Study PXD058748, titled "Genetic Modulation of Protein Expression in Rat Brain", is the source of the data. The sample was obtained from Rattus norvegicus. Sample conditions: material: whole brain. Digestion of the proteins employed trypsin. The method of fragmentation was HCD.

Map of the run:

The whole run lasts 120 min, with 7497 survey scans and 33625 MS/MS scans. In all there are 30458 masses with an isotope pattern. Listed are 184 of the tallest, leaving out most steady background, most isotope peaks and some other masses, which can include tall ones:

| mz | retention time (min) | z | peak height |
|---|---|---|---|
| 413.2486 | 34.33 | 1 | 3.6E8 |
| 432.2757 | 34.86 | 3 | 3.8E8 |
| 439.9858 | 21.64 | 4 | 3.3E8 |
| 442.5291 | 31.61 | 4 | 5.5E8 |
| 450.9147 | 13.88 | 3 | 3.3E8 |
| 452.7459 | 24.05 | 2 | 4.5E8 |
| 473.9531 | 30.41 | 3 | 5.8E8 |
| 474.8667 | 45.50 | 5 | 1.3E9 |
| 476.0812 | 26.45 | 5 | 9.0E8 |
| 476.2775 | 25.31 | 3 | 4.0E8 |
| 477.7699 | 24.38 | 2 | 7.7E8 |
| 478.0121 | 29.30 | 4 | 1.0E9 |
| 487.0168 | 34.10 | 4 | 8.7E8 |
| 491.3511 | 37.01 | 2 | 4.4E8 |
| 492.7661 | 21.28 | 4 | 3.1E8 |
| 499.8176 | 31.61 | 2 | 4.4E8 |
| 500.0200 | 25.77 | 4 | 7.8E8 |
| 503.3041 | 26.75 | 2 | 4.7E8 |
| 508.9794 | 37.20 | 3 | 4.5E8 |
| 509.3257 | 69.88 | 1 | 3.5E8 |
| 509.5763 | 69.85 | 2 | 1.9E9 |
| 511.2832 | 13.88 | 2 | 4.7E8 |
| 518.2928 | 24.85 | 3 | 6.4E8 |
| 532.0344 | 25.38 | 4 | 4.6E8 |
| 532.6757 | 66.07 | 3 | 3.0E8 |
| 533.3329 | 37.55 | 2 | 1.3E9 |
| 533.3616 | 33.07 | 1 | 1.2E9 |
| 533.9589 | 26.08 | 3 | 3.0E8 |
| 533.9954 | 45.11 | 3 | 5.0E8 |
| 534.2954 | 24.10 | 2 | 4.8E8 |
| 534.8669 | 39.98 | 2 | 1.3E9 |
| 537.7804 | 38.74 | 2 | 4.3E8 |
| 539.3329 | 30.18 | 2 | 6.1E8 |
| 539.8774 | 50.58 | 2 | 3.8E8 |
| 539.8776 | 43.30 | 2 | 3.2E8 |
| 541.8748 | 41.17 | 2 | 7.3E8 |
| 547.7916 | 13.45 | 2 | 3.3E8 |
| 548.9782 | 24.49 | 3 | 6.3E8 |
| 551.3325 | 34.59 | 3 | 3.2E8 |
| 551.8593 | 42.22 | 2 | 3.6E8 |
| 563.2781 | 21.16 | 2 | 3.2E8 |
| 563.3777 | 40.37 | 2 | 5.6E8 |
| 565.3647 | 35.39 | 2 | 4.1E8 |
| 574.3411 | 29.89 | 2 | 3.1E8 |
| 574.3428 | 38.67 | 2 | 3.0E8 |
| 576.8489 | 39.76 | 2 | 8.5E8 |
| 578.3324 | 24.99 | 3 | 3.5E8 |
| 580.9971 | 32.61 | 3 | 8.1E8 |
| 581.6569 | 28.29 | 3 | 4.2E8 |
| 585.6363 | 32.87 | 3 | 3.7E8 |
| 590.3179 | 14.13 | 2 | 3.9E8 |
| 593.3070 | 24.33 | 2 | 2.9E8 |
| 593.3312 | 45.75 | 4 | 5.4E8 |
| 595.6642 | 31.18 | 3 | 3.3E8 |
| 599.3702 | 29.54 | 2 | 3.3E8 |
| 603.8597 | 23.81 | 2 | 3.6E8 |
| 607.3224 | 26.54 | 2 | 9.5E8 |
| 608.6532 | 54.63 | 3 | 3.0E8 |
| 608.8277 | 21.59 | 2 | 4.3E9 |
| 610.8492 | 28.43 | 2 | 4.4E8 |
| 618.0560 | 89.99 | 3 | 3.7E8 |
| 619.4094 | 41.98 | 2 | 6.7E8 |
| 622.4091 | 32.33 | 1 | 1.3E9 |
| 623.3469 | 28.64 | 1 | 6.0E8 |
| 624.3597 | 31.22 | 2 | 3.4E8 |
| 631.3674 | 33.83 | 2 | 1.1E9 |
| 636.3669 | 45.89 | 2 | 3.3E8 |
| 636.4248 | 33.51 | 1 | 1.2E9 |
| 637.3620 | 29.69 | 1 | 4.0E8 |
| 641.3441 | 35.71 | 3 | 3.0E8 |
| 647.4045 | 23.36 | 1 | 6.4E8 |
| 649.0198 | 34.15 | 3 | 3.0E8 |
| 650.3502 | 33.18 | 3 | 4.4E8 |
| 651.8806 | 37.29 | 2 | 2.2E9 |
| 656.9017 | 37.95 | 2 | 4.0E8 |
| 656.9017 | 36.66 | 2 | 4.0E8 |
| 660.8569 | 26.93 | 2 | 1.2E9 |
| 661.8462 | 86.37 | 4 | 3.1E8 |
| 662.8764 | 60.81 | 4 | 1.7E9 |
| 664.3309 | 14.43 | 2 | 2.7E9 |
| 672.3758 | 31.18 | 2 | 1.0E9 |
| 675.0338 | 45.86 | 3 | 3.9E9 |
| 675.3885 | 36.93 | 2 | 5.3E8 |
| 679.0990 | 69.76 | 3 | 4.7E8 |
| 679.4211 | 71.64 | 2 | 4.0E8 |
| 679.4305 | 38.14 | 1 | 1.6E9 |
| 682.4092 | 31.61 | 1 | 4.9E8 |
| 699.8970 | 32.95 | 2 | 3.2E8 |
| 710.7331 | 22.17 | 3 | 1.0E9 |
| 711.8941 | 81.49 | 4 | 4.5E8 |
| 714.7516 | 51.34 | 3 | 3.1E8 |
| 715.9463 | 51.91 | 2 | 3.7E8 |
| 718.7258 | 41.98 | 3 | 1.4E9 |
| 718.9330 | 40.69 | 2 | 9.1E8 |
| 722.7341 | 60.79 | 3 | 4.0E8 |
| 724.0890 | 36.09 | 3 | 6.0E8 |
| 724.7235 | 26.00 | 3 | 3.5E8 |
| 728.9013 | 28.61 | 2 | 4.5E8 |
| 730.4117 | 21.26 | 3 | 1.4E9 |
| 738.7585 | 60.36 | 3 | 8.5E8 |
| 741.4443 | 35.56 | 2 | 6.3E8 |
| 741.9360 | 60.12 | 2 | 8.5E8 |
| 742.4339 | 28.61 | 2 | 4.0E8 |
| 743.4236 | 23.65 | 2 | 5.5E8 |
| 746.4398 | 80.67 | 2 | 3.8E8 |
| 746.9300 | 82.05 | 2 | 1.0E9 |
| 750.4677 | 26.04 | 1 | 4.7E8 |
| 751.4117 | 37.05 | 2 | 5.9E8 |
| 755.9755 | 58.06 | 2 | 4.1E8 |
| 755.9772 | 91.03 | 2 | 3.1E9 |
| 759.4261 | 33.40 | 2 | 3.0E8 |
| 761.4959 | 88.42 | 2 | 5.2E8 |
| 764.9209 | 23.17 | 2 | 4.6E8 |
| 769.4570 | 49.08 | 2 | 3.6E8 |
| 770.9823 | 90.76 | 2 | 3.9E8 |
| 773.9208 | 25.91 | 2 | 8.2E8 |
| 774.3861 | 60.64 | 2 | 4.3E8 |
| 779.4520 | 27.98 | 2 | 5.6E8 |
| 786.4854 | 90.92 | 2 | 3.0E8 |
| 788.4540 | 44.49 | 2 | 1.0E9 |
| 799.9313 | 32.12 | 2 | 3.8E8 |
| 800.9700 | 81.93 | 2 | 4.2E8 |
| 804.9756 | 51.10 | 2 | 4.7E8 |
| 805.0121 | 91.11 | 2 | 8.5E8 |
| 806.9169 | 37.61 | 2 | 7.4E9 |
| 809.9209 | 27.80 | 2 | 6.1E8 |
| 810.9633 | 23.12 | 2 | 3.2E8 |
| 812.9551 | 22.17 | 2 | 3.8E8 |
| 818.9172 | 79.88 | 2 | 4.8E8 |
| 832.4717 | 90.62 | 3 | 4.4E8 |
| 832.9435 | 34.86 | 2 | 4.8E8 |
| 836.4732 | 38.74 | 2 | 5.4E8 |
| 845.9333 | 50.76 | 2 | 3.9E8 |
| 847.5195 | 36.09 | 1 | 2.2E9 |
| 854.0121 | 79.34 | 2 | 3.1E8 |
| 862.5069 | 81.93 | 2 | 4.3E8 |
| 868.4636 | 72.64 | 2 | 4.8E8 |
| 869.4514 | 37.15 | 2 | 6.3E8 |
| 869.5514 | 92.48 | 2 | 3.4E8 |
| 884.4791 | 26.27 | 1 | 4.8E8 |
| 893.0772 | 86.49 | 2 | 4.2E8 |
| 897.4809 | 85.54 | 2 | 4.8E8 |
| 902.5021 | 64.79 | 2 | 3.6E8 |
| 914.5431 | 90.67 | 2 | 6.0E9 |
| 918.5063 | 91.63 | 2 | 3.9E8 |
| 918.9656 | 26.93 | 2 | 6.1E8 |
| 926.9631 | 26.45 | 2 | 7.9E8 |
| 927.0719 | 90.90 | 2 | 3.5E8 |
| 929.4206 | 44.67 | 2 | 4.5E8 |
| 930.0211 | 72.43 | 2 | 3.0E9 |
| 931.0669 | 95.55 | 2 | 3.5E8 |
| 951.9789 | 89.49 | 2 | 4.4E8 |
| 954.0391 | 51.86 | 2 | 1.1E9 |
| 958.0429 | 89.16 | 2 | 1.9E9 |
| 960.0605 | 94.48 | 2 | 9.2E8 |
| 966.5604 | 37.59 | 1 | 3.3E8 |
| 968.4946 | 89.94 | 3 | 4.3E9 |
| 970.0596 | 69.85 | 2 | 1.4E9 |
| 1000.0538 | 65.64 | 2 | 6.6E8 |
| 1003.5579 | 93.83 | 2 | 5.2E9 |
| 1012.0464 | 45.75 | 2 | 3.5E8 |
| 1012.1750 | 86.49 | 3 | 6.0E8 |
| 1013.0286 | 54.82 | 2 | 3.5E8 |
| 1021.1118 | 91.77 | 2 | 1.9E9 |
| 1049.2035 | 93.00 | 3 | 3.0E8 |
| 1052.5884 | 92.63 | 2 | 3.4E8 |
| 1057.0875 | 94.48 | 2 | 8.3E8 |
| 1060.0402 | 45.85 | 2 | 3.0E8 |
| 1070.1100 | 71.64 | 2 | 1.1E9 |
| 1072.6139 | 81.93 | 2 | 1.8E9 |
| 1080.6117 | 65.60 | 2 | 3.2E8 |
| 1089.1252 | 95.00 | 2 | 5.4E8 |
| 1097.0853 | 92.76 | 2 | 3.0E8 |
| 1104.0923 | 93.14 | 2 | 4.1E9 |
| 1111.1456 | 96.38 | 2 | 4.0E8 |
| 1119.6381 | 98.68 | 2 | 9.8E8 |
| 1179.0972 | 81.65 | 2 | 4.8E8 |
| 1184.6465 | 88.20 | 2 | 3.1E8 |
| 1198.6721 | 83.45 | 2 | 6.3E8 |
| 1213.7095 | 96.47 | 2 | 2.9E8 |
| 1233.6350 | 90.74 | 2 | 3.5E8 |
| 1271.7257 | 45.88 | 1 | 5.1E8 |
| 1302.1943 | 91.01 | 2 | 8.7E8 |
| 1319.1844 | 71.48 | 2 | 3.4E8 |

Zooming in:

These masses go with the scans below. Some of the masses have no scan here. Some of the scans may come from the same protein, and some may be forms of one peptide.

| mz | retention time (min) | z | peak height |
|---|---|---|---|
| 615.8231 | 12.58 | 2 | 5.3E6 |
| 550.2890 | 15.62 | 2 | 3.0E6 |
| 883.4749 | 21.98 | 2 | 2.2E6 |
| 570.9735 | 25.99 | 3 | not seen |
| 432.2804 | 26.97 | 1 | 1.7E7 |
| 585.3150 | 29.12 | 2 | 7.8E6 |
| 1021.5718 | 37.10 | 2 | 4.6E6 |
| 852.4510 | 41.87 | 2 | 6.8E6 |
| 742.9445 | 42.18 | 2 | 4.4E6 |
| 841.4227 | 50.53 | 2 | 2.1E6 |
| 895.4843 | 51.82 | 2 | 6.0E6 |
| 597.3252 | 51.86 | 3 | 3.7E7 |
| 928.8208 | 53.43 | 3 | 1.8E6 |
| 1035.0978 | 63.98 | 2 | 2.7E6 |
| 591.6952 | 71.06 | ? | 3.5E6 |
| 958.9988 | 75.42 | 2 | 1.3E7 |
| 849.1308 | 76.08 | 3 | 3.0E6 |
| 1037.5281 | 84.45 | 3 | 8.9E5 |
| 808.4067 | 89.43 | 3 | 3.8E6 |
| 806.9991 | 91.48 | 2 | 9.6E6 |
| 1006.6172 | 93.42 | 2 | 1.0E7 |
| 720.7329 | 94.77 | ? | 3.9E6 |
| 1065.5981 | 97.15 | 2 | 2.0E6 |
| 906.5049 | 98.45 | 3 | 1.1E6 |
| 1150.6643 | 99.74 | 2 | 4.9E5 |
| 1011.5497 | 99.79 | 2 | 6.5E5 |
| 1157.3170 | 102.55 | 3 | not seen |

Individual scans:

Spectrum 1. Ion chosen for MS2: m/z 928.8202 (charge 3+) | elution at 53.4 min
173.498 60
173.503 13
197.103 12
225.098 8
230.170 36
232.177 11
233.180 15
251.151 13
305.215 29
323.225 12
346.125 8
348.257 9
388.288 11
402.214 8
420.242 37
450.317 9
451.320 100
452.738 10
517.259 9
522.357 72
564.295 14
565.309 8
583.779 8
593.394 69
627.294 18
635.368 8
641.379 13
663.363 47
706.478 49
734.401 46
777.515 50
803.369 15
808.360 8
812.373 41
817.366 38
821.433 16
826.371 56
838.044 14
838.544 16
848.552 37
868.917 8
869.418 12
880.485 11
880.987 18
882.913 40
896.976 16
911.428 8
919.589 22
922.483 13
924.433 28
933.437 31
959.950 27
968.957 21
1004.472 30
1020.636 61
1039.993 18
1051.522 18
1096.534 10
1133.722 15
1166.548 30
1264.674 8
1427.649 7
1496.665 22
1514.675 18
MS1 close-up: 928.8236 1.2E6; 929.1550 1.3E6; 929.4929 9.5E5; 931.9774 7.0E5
Ranked matches:
1) [+304.2071]-DSGVASTEDSSSSHITAAALAAK[+304.2071] (99%)
From: Gephyrin (Gphn, Q03555)
Fragment assignments:
451.320  y1
522.357  y2
593.394  y3
706.478  y4
777.515  y5
848.552  y6
919.589  y7
1020.636  y8
1133.722  y9
420.242  b1
564.295  b3
663.363  b4
734.401  b5
821.433  b6
922.483  b7
1051.522  b8
1166.548  b9
1427.649  b12
1514.675  b13
826.371  b14^2
882.913  b15^2
933.437  b16^2
968.957  b17^2
1004.472  b18^2
1039.993  b19^2
1096.534  b20^2
1496.665  b13-H2O
817.366  b14-H2O^2
924.433  b16-H2O^2
959.950  b17-H2O^2
635.368  a4
197.103  internal SH-CO
225.098  internal SH
251.151  internal HI
346.125  internal TED
305.215  cleaved tag

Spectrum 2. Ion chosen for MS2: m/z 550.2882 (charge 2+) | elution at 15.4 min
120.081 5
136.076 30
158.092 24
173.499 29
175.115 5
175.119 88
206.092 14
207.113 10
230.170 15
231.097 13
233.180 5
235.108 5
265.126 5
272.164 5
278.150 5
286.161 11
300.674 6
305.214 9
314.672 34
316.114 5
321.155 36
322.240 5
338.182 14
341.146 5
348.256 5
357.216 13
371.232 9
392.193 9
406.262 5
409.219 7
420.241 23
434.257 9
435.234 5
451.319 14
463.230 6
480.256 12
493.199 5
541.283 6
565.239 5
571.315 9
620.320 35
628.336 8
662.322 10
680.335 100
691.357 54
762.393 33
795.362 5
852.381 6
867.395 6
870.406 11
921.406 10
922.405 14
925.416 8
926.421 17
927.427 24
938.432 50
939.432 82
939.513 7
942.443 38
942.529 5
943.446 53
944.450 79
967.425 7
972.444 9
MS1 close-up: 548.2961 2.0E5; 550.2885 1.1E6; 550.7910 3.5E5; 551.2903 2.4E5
Ranked matches:
1) [+304.2071]-DEAAAYR (98%)
From: Amyloid-beta A4 precursor protein-binding family A member 1 (Apba1, O35430)
Fragment assignments:
175.119  y1
338.182  y2
409.219  y3
480.256  y4
680.335  y6
420.241  b1
620.320  b3
691.357  b4
762.393  b5
158.092  y1-NH3
321.155  y2-NH3
392.193  y3-NH3
463.230  y4-NH3
662.322  y6-H2O
541.283  precursor-H2O^2
207.113  internal AY-CO
235.108  internal AY
136.076  imm Y
305.214  cleaved tag

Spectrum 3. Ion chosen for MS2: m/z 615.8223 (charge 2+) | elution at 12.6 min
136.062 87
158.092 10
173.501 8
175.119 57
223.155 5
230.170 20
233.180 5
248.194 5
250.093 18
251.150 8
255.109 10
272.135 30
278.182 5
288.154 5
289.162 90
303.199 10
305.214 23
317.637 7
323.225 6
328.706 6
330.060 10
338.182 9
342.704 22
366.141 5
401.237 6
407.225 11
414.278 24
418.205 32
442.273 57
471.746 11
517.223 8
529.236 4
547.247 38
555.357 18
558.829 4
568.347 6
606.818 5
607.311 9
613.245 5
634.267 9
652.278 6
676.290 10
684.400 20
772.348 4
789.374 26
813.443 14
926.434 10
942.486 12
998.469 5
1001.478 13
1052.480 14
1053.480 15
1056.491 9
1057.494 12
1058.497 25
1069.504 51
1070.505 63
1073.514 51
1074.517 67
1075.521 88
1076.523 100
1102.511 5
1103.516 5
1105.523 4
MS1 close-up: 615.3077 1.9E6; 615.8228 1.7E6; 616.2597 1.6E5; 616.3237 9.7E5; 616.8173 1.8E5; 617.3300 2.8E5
Ranked matches:
1) [+304.2071]-HLEEENR (99%)
From: Methylglutaconyl-CoA hydratase, mitochondrial (Auh, F1LU71)
Fragment assignments:
175.119  y1
289.162  y2
418.205  y3
547.247  y4
676.290  y5
789.374  y6
442.273  b1
555.357  b2
684.400  b3
813.443  b4
407.225  b4^2
942.486  b5
471.746  b5^2
158.092  y1-NH3
272.135  y2-NH3
529.236  y4-H2O
772.348  y6-NH3
414.278  a1
606.818  precursor-H2O^2
607.311  precursor-NH3^2
305.214  cleaved tag

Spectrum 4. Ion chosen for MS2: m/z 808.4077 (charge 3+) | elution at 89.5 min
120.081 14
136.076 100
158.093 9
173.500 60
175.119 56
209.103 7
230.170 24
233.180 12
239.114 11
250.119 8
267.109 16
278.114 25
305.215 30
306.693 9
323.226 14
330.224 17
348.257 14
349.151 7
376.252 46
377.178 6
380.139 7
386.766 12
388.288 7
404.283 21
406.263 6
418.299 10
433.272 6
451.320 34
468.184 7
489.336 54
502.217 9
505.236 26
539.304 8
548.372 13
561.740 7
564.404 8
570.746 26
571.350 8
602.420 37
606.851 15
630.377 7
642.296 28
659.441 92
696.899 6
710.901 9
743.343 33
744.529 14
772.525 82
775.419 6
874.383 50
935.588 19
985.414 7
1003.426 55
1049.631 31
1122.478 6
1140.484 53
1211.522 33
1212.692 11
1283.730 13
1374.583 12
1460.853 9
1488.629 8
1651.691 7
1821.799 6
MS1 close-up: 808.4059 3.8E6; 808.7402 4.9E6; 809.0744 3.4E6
Ranked matches:
1) [+304.2071]-AIIGLYNYAHEMTHGASDR (99%)
From: Nck-associated protein 1 (Nckap1, P55161)
Fragment assignments:
175.119  y1
377.178  y3
505.236  y5
642.296  y6
743.343  y7
874.383  y8
1003.426  y9
502.217  y9^2
1140.484  y10
570.746  y10^2
1211.522  y11
1374.583  y12
1488.629  y13
1651.691  y14
1821.799  y16
376.252  b1
489.336  b2
602.420  b3
659.441  b4
772.525  b5
935.588  b6
1049.631  b7
1212.692  b8
1283.730  b9
710.901  b10^2
775.419  b11^2
158.093  y1-NH3
985.414  y9-H2O
1122.478  y10-H2O
561.740  y10-H2O^2
348.257  a1
744.529  a5
209.103  internal AH
239.114  internal TH
250.119  internal YN-CO
267.109  internal HE
278.114  internal YN
349.151  internal NYA
136.076  imm Y
305.215  cleaved tag

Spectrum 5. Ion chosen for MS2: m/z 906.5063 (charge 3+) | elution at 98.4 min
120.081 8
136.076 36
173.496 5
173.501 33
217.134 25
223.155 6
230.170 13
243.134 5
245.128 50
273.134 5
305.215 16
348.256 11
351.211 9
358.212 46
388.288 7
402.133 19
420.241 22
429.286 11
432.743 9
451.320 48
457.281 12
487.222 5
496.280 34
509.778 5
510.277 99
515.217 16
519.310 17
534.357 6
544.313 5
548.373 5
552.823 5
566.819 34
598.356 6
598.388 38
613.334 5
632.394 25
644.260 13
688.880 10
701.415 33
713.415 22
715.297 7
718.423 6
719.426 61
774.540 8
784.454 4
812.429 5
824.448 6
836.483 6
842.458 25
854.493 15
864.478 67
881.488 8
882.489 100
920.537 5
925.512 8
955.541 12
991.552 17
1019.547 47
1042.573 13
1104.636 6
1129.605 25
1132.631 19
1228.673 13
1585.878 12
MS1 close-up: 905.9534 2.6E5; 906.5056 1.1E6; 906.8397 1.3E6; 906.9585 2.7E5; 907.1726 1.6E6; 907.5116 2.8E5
Ranked matches:
1) [+304.2071]-DVLSYHIPFLVSSIEDFK[+304.2071] (99%)
From: Nck-associated protein 1 (Nckap1, P55161)
Fragment assignments:
451.320  y1
598.388  y2
713.415  y3
842.458  y4
955.541  y5
1042.573  y6
1129.605  y7
1228.673  y8
1585.878  y11
420.241  b1
519.310  b2
632.394  b3
719.426  b4
882.489  b5
1019.547  b6
510.277  b6^2
1132.631  b7
566.819  b7^2
688.880  b9^2
824.448  y4-H2O
701.415  b4-H2O
864.478  b5-H2O
854.493  a5
991.552  a6
1104.636  a7
217.134  internal PF-CO
243.134  internal IE
245.128  internal PF
358.212  internal IPF
457.281  internal PFLV
544.313  internal PFLVS
120.081  imm F
136.076  imm Y
305.215  cleaved tag

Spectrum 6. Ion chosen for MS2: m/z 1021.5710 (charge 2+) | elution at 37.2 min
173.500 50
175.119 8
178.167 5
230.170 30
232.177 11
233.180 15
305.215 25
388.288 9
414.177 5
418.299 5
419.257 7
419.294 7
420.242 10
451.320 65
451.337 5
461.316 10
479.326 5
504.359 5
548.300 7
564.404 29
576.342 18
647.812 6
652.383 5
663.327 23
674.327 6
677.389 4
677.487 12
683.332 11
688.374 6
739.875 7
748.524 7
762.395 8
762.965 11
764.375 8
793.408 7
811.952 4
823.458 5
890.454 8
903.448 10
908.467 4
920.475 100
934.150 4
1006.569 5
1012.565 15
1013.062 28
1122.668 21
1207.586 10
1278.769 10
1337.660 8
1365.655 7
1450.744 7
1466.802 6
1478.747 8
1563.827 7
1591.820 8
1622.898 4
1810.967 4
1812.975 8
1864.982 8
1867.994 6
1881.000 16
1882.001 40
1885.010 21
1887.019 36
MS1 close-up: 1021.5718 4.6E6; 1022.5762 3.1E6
Ranked matches:
1) [+304.2071]-RDTAGDASESALLK[+304.2071] (99%)
From: Sodium/potassium-transporting ATPase subunit alpha-2 (Atp1a2, P06686)
Fragment assignments:
451.320  y1
564.404  y2
677.487  y3
748.524  y4
1122.668  y8
1466.802  y12
461.316  b1
576.342  b2
677.389  b3
920.475  b6
1207.586  b9
647.812  b10^2
1365.655  b11
683.332  b11^2
1478.747  b12
739.875  b12^2
1591.820  b13
1563.827  y13-H2O
903.448  b6-NH3
674.327  b11-H2O^2
1337.660  a11
1450.744  a12
1012.565  precursor-H2O^2
1013.062  precursor-NH3^2
305.215  cleaved tag

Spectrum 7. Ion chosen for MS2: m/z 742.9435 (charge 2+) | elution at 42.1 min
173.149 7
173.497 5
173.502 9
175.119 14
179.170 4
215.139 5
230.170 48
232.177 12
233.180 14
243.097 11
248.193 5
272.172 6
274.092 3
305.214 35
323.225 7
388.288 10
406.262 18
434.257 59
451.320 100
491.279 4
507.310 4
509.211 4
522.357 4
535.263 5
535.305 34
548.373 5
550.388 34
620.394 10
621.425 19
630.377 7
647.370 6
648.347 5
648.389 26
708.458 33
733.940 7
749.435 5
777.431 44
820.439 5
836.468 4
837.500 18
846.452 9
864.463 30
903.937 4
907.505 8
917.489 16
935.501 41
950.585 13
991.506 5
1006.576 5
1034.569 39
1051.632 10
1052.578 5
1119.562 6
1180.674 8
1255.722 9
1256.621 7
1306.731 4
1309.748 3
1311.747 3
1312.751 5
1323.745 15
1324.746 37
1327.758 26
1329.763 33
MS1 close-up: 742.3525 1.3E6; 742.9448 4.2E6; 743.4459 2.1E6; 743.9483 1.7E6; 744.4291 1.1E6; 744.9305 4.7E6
Ranked matches:
1) [+304.2071]-ETLESAVK[+304.2071] (99%)
From: Coiled-coil domain-containing protein 91 (Ccdc91, Q6AY97)
Fragment assignments:
451.320  y1
550.388  y2
621.425  y3
708.458  y4
837.500  y5
950.585  y6
1051.632  y7
434.257  b1
535.305  b2
648.389  b3
777.431  b4
864.463  b5
935.501  b6
1034.569  b7
630.377  b3-H2O
846.452  b5-H2O
917.489  b6-H2O
406.262  a1
507.310  a2
620.394  a3
749.435  a4
836.468  a5
907.505  a6
1006.576  a7
733.940  precursor-H2O^2
215.139  internal TL
305.214  cleaved tag

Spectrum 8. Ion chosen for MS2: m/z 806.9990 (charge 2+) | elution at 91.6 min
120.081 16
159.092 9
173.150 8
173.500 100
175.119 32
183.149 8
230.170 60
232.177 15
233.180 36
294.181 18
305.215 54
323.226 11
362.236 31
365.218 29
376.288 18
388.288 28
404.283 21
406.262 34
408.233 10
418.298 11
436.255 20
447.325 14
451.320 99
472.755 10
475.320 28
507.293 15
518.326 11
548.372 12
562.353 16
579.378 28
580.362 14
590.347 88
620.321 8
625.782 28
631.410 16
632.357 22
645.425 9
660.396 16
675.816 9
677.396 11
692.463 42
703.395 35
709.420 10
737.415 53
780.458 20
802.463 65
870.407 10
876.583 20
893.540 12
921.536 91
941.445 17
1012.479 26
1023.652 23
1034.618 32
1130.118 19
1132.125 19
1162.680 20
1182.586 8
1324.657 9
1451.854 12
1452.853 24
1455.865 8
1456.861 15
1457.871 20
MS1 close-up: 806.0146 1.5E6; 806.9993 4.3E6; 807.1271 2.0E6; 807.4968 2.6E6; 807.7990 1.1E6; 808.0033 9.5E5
Ranked matches:
1) [+304.2071]-GLDFALLQK[+304.2071] (99%)
From: Protein Red (Ik, Q66HG8)
Fragment assignments:
451.320  y1
579.378  y2
692.463  y3
876.583  y5
1023.652  y6
362.236  b1
475.320  b2
590.347  b3
737.415  b4
921.536  b6
1034.618  b7
1162.680  b8
447.325  a2
562.353  a3
709.420  a4
893.540  a6
120.081  imm F
305.215  cleaved tag
Probably mixed in: [+304.2071]-TPEAVPPVAAAVAAAAAEESHR (3+), giving y1 175.119, b3 632.357, b4 703.395, b5 802.463, y8 870.407, y9 941.445, y10 1012.479, y12 1182.586, y14 1324.657

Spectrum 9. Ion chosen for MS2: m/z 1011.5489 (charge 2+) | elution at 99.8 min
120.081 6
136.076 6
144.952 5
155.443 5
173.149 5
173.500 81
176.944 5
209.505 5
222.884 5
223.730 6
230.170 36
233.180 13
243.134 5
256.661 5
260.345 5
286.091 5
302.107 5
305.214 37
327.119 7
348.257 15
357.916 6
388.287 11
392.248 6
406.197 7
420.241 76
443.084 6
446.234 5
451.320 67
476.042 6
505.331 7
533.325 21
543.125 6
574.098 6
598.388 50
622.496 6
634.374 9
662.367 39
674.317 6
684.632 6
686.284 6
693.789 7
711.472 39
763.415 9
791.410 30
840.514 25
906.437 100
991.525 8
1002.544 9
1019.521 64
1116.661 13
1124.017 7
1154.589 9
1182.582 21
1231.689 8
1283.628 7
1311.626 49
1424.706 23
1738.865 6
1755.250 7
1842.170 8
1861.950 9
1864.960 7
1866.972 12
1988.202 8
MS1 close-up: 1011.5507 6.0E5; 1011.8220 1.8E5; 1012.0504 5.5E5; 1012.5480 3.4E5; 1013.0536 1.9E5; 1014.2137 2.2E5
Ranked matches:
1) [+304.2071]-DLEEDLYELFK[+304.2071] (99%)
From: Phosphatidylinositol 4-kinase type 2-alpha (Pi4k2a, Q99M64)
Fragment assignments:
451.320  y1
598.388  y2
711.472  y3
840.514  y4
1116.661  y6
1231.689  y7
420.241  b1
533.325  b2
662.367  b3
791.410  b4
906.437  b5
1019.521  b6
1182.582  b7
1311.626  b8
1424.706  b9
392.248  a1
505.331  a2
634.374  a3
763.415  a4
991.525  a6
1154.589  a7
1283.628  a8
1002.544  precursor-H2O^2
243.134  internal LE
406.197  internal LYE
120.081  imm F
136.076  imm Y
305.214  cleaved tag

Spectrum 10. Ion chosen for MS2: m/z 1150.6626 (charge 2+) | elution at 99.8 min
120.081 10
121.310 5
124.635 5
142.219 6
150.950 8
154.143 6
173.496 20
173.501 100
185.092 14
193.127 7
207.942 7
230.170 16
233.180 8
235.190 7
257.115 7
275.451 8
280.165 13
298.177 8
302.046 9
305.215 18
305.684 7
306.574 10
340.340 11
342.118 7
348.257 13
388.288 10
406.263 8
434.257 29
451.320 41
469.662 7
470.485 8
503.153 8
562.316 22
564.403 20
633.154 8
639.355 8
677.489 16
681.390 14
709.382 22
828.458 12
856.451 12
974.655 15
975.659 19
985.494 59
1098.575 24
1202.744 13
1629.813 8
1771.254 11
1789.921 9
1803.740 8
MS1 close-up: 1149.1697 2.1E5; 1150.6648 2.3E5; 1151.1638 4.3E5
Ranked matches:
1) [+304.2071]-EQFFEIPMPSIILK[+304.2071] (99%)
From: Lysophospholipase D GDPD1 (Gdpd1, Q0VGK4)
Fragment assignments:
451.320  y1
564.403  y2
677.489  y3
974.655  y6
1202.744  y8
434.257  b1
562.316  b2
709.382  b3
856.451  b4
985.494  b5
1098.575  b6
406.263  a1
681.390  a3
828.458  a4
185.092  internal PS
280.165  internal PSI-H2O
298.177  internal PSI
639.355  internal PMPSII
120.081  imm F
305.215  cleaved tag

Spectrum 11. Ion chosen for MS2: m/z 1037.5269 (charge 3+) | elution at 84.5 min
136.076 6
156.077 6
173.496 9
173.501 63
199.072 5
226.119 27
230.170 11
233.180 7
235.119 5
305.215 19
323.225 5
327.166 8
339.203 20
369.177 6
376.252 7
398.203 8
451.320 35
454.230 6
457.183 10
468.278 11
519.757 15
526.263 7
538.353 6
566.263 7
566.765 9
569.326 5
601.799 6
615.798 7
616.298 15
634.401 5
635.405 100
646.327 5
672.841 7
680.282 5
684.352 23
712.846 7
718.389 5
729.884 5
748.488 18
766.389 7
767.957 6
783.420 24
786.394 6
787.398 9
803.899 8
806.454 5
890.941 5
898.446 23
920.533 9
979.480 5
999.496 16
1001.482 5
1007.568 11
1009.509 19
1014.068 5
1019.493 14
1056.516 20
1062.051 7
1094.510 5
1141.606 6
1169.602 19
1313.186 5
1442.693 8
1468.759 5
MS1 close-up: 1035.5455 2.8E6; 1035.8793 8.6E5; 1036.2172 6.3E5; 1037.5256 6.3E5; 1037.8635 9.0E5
Ranked matches:
1) [+304.2071]-YTDVDTGLGTDLSMTTQSGDLPSK[+304.2071] (99%)
From: Voltage-dependent P/Q-type calcium channel subunit alpha-1A (Cacna1a, P54282)
Fragment assignments:
451.320  y1
538.353  y2
635.405  y3
748.488  y4
920.533  y6
1007.568  y7
1468.759  y11
468.278  b1
569.326  b2
684.352  b3
783.420  b4
898.446  b5
999.496  b6
1056.516  b7
1169.602  b8
1442.693  b11
1141.606  a8
136.076  imm Y
305.215  cleaved tag

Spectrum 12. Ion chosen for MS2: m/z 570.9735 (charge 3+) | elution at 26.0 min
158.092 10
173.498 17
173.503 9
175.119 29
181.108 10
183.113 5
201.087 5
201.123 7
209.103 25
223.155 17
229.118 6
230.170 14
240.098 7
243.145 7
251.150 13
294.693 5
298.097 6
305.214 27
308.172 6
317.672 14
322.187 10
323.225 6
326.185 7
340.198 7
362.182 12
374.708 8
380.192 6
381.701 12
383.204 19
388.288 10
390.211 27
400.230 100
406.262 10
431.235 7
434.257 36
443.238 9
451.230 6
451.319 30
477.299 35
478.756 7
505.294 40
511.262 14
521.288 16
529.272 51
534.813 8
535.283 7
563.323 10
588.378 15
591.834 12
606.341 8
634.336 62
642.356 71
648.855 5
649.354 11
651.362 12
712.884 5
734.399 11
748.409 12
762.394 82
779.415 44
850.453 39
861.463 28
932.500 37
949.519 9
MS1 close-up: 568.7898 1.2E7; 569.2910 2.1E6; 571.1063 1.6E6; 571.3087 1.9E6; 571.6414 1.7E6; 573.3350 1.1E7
Ranked matches:
1) [+304.2071]-EAEQVAHIEPAGR (99%)
From: Bromodomain containing 7 (Brd7, A0A0G2JTM7)
Fragment assignments:
175.119  y1
400.230  y4
529.272  y5
642.356  y6
779.415  y7
390.211  y7^2
850.453  y8
949.519  y9
434.257  b1
505.294  b2
634.336  b3
762.394  b4
861.463  b5
932.500  b6
535.283  b7^2
158.092  y1-NH3
383.204  y4-NH3
511.262  y5-H2O
381.701  y7-NH3^2
406.262  a1
477.299  a2
606.341  a3
734.399  a4
181.108  internal AH-CO
201.087  internal AE
209.103  internal AH
223.155  internal HI-CO
251.150  internal HI
308.172  internal VAH
322.187  internal AHI
362.182  internal HIE-H2O
380.192  internal HIE
451.230  internal AHIE
305.214  cleaved tag

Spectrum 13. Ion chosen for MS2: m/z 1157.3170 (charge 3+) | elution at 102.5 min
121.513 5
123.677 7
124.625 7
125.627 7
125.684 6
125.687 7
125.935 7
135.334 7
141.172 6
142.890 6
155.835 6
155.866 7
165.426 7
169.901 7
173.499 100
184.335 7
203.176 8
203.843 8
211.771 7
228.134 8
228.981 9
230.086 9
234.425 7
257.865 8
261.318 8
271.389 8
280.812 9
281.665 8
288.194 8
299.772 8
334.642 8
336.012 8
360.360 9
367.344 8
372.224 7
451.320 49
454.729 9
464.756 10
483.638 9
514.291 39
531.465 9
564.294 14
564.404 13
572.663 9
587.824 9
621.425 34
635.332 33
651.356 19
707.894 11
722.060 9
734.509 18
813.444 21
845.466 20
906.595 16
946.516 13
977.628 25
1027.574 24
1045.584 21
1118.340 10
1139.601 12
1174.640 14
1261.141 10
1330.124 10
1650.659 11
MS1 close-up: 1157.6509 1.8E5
Ranked matches:
1) [+304.2071]-SGDAPITVQQLGTAYVSATTGAVATALGLK[+304.2071] (90%)
From: Sideroflexin-3 (Sfxn3, Q9JHY2)
Fragment assignments:
451.320  y1
564.404  y2
621.425  y3
734.509  y4
906.595  y6
977.628  y7
564.294  b3
635.332  b4
845.466  b6
946.516  b7
1045.584  b8
1027.574  b8-H2O
228.134  internal GAV

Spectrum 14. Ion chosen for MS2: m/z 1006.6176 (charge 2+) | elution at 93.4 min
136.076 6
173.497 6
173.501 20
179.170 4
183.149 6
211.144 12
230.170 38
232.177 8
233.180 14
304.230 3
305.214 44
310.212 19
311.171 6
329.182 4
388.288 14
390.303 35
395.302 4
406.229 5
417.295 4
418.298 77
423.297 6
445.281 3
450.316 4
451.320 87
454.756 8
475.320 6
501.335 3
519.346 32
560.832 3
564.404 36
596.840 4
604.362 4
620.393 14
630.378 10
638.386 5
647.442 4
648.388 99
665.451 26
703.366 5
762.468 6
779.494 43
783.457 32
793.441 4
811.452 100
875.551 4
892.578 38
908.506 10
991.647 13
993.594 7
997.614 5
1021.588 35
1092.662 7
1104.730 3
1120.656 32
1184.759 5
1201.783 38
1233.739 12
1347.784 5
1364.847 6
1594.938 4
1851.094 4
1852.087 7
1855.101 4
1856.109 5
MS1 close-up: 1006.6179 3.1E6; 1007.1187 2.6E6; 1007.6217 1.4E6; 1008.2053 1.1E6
Ranked matches:
1) [+304.2071]-LTEYPLVINTLK[+304.2071] (99%)
From: Protein C-mannosyl-transferase DPY19L1 (Dpy19l1, D4AD75)
Fragment assignments:
451.320  y1
564.404  y2
665.451  y3
779.494  y4
892.578  y5
991.647  y6
1104.730  y7
1201.783  y8
1364.847  y9
1594.938  y11
418.298  b1
519.346  b2
648.388  b3
811.452  b4
908.506  b5
1021.588  b6
1120.656  b7
1233.739  b8
1347.784  b9
647.442  y3-H2O
762.468  y4-NH3
875.551  y5-NH3
1184.759  y8-NH3
501.335  b2-H2O
630.378  b3-H2O
793.441  b4-H2O
390.303  a1
620.393  a3
783.457  a4
993.594  a6
1092.662  a7
997.614  precursor-H2O^2
183.149  internal PL-CO
211.144  internal PL
310.212  internal PLV
311.171  internal INT-H2O
329.182  internal INT
423.297  internal PLVI
638.386  internal PLVINT
136.076  imm Y
305.214  cleaved tag

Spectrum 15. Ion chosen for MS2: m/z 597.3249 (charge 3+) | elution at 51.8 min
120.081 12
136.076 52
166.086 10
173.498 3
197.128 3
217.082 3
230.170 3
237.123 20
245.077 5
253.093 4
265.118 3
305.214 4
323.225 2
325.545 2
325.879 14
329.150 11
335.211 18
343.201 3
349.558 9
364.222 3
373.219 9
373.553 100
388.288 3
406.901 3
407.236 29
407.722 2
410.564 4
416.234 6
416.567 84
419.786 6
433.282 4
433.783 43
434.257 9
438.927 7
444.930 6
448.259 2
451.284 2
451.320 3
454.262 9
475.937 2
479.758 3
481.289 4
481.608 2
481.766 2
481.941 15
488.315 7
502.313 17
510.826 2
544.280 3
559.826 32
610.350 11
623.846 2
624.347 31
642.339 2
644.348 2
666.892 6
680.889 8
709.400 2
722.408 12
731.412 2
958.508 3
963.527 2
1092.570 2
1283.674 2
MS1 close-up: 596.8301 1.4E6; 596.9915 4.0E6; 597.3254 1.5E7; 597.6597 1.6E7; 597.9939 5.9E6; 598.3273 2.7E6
Ranked matches:
1) [+304.2071]-EK[+304.2071]HDELTYF (99%)
From: Cystatin-B (Cstb, P01041)
Fragment assignments:
166.086  y1
329.150  y2
434.257  b1
433.783  b2^2
502.313  b3^2
559.826  b4^2
624.347  b5^2
680.889  b6^2
731.412  b7^2
722.408  b7-H2O^2
120.081  imm F
136.076  imm Y
305.214  cleaved tag

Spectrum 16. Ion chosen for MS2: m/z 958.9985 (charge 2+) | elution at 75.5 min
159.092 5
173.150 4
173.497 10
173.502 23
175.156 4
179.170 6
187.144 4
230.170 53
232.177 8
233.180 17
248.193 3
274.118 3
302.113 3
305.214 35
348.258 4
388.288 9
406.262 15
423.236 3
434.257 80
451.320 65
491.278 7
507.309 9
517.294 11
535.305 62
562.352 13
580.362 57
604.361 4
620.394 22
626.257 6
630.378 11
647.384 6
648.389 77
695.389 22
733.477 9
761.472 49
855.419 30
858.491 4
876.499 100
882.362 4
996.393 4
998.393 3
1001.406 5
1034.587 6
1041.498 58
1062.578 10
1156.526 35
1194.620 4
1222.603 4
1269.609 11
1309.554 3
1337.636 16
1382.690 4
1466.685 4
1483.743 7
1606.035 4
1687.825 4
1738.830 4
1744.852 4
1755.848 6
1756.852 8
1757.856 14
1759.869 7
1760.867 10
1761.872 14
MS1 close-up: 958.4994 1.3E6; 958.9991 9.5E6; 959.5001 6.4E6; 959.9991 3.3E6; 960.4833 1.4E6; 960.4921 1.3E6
Ranked matches:
1) [+304.2071]-ETLIDWC[+57.0215]DEK[+304.2071] (99%)
From: Gephyrin (Gphn, Q03555)
Fragment assignments:
451.320  y1
580.362  y2
695.389  y3
855.419  y4
1041.498  y5
1156.526  y6
1269.609  y7
1382.690  y8
1483.743  y9
434.257  b1
535.305  b2
648.389  b3
761.472  b4
876.499  b5
1062.578  b6
1222.603  b7
1337.636  b8
1466.685  b9
562.352  y2-H2O
517.294  b2-H2O
630.378  b3-H2O
858.491  b5-H2O
406.262  a1
507.309  a2
620.394  a3
733.477  a4
1034.587  a6
1194.620  a7
274.118  internal DW-CO
302.113  internal DW
159.092  imm W
305.214  cleaved tag

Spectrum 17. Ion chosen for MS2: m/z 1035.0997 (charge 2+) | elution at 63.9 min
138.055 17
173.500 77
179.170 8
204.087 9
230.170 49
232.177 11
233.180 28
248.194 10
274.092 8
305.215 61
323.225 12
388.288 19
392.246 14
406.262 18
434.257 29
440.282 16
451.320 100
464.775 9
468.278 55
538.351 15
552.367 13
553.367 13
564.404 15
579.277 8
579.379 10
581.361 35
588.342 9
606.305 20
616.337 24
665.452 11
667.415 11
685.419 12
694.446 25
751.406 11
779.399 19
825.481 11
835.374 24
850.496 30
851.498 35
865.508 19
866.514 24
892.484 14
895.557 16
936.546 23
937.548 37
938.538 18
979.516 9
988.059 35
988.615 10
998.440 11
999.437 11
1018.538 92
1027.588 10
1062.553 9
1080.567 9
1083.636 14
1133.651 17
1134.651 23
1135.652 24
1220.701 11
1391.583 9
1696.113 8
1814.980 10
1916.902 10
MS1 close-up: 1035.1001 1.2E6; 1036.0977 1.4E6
Ranked matches:
1) [+304.2071]-YLLGNAPVSPSSQK[+304.2071] (99%)
From: Telomeric repeat-binding factor 2-interacting protein 1 (Terf2ip, Q5EAN7)
Fragment assignments:
451.320  y1
579.379  y2
850.496  y5
1133.651  y8
468.278  b1
581.361  b2
694.446  b3
865.508  b5
936.546  b6
440.282  a1
553.367  a2
305.215  cleaved tag
1134.651  y8 iso1
1135.652  y8 iso2

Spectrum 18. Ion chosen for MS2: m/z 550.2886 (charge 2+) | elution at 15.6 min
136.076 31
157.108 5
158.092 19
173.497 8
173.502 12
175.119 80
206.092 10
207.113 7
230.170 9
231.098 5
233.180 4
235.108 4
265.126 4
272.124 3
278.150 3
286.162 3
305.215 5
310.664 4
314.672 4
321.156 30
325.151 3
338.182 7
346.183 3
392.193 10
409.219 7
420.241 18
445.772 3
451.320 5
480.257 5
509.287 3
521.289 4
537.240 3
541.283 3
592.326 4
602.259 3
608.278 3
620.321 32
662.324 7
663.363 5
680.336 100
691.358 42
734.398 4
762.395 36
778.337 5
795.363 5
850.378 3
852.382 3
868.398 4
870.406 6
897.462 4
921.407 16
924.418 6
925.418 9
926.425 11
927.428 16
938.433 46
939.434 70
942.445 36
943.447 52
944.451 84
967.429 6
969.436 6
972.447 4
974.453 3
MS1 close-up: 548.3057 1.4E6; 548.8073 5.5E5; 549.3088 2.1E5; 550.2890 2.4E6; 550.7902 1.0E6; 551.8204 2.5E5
The same precursor as scan 2 and at about the same time. The peaks in common include that scan's b3, b4, b5, y1, y2, y3, y4 and y6.
Ranked matches:
1) [+304.2071]-DEAAAYR (98%)
From: Amyloid-beta A4 precursor protein-binding family A member 1 (Apba1, O35430)
Fragment assignments:
175.119  y1
338.182  y2
409.219  y3
480.257  y4
680.336  y6
420.241  b1
620.321  b3
691.358  b4
762.395  b5
157.108  y1-H2O
158.092  y1-NH3
321.156  y2-NH3
392.193  y3-NH3
662.324  y6-H2O
521.289  a2
592.326  a3
663.363  a4
734.398  a5
541.283  precursor-H2O^2
207.113  internal AY-CO
235.108  internal AY
272.124  internal EAA
136.076  imm Y
305.215  cleaved tag

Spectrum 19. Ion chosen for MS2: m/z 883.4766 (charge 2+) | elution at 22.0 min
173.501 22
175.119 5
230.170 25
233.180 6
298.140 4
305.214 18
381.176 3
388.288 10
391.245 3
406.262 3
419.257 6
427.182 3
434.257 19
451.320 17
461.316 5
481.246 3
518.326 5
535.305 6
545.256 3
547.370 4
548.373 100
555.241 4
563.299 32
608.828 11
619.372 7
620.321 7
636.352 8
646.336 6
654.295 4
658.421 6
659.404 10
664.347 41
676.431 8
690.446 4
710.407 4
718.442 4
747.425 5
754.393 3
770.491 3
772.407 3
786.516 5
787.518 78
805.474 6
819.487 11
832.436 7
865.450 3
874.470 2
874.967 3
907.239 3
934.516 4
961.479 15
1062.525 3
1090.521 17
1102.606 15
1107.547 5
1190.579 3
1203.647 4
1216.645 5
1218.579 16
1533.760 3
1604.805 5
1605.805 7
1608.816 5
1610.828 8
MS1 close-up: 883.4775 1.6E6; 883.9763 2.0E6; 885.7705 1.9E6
Ranked matches:
1) [+304.2071]-EETPAEEQPK[+304.2071] (99%)
From: Synergin gamma (Synrg, Q9JKC9)
Fragment assignments:
451.320  y1
548.373  y2
676.431  y3
805.474  y4
934.516  y5
1102.606  y7
1203.647  y8
434.257  b1
563.299  b2
664.347  b3
832.436  b5
961.479  b6
1090.521  b7
1218.579  b8
658.421  y3-H2O
659.404  y3-NH3
646.336  b3-H2O
406.262  a1
535.305  a2
636.352  a3
1062.525  a7
1190.579  a8
874.470  precursor-H2O^2
874.967  precursor-NH3^2
298.140  internal PAE
427.182  internal PAEE
555.241  internal PAEEQ
305.214  cleaved tag

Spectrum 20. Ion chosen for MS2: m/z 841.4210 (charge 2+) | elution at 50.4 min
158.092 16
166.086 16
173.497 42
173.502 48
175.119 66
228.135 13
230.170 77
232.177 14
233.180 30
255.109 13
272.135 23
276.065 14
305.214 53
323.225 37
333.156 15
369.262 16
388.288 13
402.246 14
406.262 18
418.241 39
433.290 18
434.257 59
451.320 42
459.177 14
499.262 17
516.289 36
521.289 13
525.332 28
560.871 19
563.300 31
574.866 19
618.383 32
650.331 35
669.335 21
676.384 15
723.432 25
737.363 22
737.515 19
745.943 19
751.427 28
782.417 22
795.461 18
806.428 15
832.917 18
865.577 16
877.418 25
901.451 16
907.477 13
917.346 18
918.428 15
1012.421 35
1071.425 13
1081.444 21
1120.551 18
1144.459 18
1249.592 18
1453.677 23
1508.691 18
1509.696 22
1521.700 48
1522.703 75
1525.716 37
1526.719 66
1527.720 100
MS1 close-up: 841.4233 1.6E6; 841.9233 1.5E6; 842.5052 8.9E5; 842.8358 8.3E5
Ranked matches:
1) [+304.2071]-EEIETMENLNR (99%)
From: Adenylate cyclase type 2 (Adcy2, P26769)
Fragment assignments:
175.119  y1
402.246  y3
516.289  y4
877.418  y7
434.257  b1
563.300  b2
676.384  b3
158.092  y1-NH3
272.135  y2-NH3
499.262  y4-NH3
406.262  a1
832.917  precursor-NH3^2
305.214  cleaved tag

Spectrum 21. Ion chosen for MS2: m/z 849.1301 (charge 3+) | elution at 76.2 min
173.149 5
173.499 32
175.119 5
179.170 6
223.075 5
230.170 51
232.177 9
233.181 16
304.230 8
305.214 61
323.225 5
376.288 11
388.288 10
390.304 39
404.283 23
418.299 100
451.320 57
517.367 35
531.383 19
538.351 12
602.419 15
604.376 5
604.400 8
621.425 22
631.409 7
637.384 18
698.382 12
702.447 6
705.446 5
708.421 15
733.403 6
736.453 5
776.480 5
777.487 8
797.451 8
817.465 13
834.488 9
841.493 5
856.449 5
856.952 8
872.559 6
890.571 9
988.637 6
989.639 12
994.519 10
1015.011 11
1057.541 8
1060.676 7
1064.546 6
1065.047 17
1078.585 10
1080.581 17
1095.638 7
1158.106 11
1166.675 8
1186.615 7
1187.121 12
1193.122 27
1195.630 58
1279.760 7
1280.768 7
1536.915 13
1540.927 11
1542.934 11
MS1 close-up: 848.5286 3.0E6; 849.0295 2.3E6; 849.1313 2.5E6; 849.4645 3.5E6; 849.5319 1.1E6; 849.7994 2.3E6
Ranked matches:
1) [+304.2071]-LVSTEC[+57.0215]LTTRPWVC[+57.0215]SK[+304.2071] (99%)
From: C-type lectin domain family 2 member L (Clec2l, Q0ZCA7)
Fragment assignments:
451.320  y1
538.351  y2
698.382  y3
797.451  y4
1080.581  y6
856.449  y11^2
1015.011  y14^2
1064.546  y15^2
418.299  b1
517.367  b2
604.400  b3
705.446  b4
834.488  b5
994.519  b6
733.403  b10^2
390.304  a1
305.214  cleaved tag
856.952  y11^2 iso1
Probably mixed in: [+304.2071]-LIASSLVAGEK[+304.2071] (2+), giving b2 531.383, b3 602.419, y3 637.384, y4 708.421, b5 776.480, b7 988.637

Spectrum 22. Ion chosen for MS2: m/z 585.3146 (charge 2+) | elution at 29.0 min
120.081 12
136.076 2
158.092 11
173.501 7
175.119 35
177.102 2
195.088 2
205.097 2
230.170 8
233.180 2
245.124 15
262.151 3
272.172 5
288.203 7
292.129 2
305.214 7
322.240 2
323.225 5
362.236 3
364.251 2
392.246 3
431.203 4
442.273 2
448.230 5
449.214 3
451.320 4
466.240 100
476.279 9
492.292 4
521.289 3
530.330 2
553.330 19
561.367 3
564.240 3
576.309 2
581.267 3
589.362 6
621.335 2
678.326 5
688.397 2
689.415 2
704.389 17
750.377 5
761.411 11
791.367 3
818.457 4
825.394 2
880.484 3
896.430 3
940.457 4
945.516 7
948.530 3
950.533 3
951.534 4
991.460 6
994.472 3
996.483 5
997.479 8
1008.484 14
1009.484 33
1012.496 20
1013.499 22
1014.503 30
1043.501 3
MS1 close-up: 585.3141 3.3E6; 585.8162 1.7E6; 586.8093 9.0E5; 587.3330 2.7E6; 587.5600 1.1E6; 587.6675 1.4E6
Ranked matches:
1) [+304.2071]-GNLDGFSR (99%)
From: Synergin gamma (Synrg, Q9JKC9)
Fragment assignments:
175.119  y1
262.151  y2
466.240  y4
581.267  y5
362.236  b1
476.279  b2
589.362  b3
704.389  b4
761.411  b5
158.092  y1-NH3
245.124  y2-NH3
448.230  y4-H2O
449.214  y4-NH3
564.240  y5-NH3
791.367  y7-NH3
561.367  a3
576.309  precursor-H2O^2
177.102  internal GF-CO
205.097  internal GF
292.129  internal GFS
120.081  imm F
305.214  cleaved tag

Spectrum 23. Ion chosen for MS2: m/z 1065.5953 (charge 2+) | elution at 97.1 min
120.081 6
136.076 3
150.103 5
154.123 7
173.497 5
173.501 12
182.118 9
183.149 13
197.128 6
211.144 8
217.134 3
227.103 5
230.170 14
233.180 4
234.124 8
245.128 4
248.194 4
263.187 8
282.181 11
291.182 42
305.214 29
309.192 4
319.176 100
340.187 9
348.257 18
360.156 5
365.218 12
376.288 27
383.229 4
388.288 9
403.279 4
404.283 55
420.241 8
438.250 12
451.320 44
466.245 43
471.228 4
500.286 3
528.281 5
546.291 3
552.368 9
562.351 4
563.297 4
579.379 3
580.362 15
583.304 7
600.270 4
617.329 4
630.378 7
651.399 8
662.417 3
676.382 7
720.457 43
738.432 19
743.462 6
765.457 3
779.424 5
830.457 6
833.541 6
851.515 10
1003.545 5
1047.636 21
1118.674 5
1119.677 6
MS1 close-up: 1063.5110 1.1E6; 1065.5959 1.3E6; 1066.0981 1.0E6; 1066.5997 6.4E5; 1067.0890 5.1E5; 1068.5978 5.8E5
Ranked matches:
1) [+304.2071]-VPELMEM[+15.9949]FLPATK[+304.2071] (95%)
2) [+304.2071]-VPELM[+15.9949]EMFLPATK[+304.2071] (5%)
Localization is not certain.
From: AP-1 complex subunit gamma (Ap1g1, A0A8I5Y697)
Fragment assignments, taking the likeliest candidate:
451.320  y1
552.368  y2
720.457  y4
833.541  y5
404.283  b1
630.378  b3
743.462  b4
1003.545  b6
376.288  a1
282.181  internal LPA
340.187  internal PEL
383.229  internal LPAT
471.228  internal PELM
600.270  internal PELME
120.081  imm F
305.214  cleaved tag

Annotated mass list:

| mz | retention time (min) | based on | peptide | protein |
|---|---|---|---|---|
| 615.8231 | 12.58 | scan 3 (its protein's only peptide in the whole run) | [+304.2071]-HLEEENR | Auh (rests on one peptide) |
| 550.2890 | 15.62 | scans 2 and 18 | [+304.2071]-DEAAAYR | Apba1 |
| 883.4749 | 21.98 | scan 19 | [+304.2071]-EETPAEEQPK[+304.2071] | Synrg |
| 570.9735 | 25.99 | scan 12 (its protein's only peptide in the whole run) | [+304.2071]-EAEQVAHIEPAGR | Brd7 (rests on one peptide) |
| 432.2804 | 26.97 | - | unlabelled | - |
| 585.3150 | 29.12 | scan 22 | [+304.2071]-GNLDGFSR | Synrg |
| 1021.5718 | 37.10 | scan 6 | [+304.2071]-RDTAGDASESALLK[+304.2071] | Atp1a2 |
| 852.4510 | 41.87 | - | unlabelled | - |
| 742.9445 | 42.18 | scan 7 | [+304.2071]-ETLESAVK[+304.2071] | Ccdc91 |
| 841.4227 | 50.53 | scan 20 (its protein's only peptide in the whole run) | [+304.2071]-EEIETMENLNR | Adcy2 (rests on one peptide) |
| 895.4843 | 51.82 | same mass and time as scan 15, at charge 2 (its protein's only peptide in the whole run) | [+304.2071]-EK[+304.2071]HDELTYF | Cstb (rests on one peptide) |
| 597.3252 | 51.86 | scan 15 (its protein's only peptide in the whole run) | [+304.2071]-EK[+304.2071]HDELTYF | Cstb (rests on one peptide) |
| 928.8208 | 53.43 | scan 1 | [+304.2071]-DSGVASTEDSSSSHITAAALAAK[+304.2071] | Gphn |
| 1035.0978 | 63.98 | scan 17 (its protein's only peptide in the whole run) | [+304.2071]-YLLGNAPVSPSSQK[+304.2071] | Terf2ip (rests on one peptide) |
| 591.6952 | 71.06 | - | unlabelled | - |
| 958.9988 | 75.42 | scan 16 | [+304.2071]-ETLIDWC[+57.0215]DEK[+304.2071] | Gphn |
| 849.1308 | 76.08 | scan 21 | [+304.2071]-LVSTEC[+57.0215]LTTRPWVC[+57.0215]SK[+304.2071] | Clec2l |
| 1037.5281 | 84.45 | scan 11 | [+304.2071]-YTDVDTGLGTDLSMTTQSGDLPSK[+304.2071] | Cacna1a |
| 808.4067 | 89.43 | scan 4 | [+304.2071]-AIIGLYNYAHEMTHGASDR | Nckap1 |
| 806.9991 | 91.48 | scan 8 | [+304.2071]-GLDFALLQK[+304.2071] | Ik |
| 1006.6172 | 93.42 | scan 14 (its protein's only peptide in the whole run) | [+304.2071]-LTEYPLVINTLK[+304.2071] | Dpy19l1 (rests on one peptide) |
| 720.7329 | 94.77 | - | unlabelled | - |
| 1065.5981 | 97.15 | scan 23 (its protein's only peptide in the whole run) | [+304.2071]-VPELMEM[+15.9949]FLPATK[+304.2071] (site uncertain) | Ap1g1 (rests on one peptide) |
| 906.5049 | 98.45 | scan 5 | [+304.2071]-DVLSYHIPFLVSSIEDFK[+304.2071] | Nckap1 |
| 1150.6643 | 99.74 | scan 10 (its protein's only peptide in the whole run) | [+304.2071]-EQFFEIPMPSIILK[+304.2071] | Gdpd1 (rests on one peptide) |
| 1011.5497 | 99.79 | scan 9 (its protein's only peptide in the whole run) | [+304.2071]-DLEEDLYELFK[+304.2071] | Pi4k2a (rests on one peptide) |
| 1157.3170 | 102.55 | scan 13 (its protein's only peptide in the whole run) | [+304.2071]-SGDAPITVQQLGTAYVSATTGAVATALGLK[+304.2071] | Sfxn3 (rests on one peptide) |

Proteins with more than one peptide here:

- Scans 1 and 16: 2 peptides of Gephyrin (Gphn, Q03555). These scans cover residues 68-77 and 234-256 of its 768 residues.
- Scans 4 and 5: 2 peptides of Nck-associated protein 1 (Nckap1, P55161). These scans cover residues 155-173 and 926-943 of its 1128 residues.
- Scans 19 and 22: 2 peptides of Synergin gamma (Synrg, Q9JKC9). These scans cover residues 171-178 and 1276-1285 of its 1329 residues.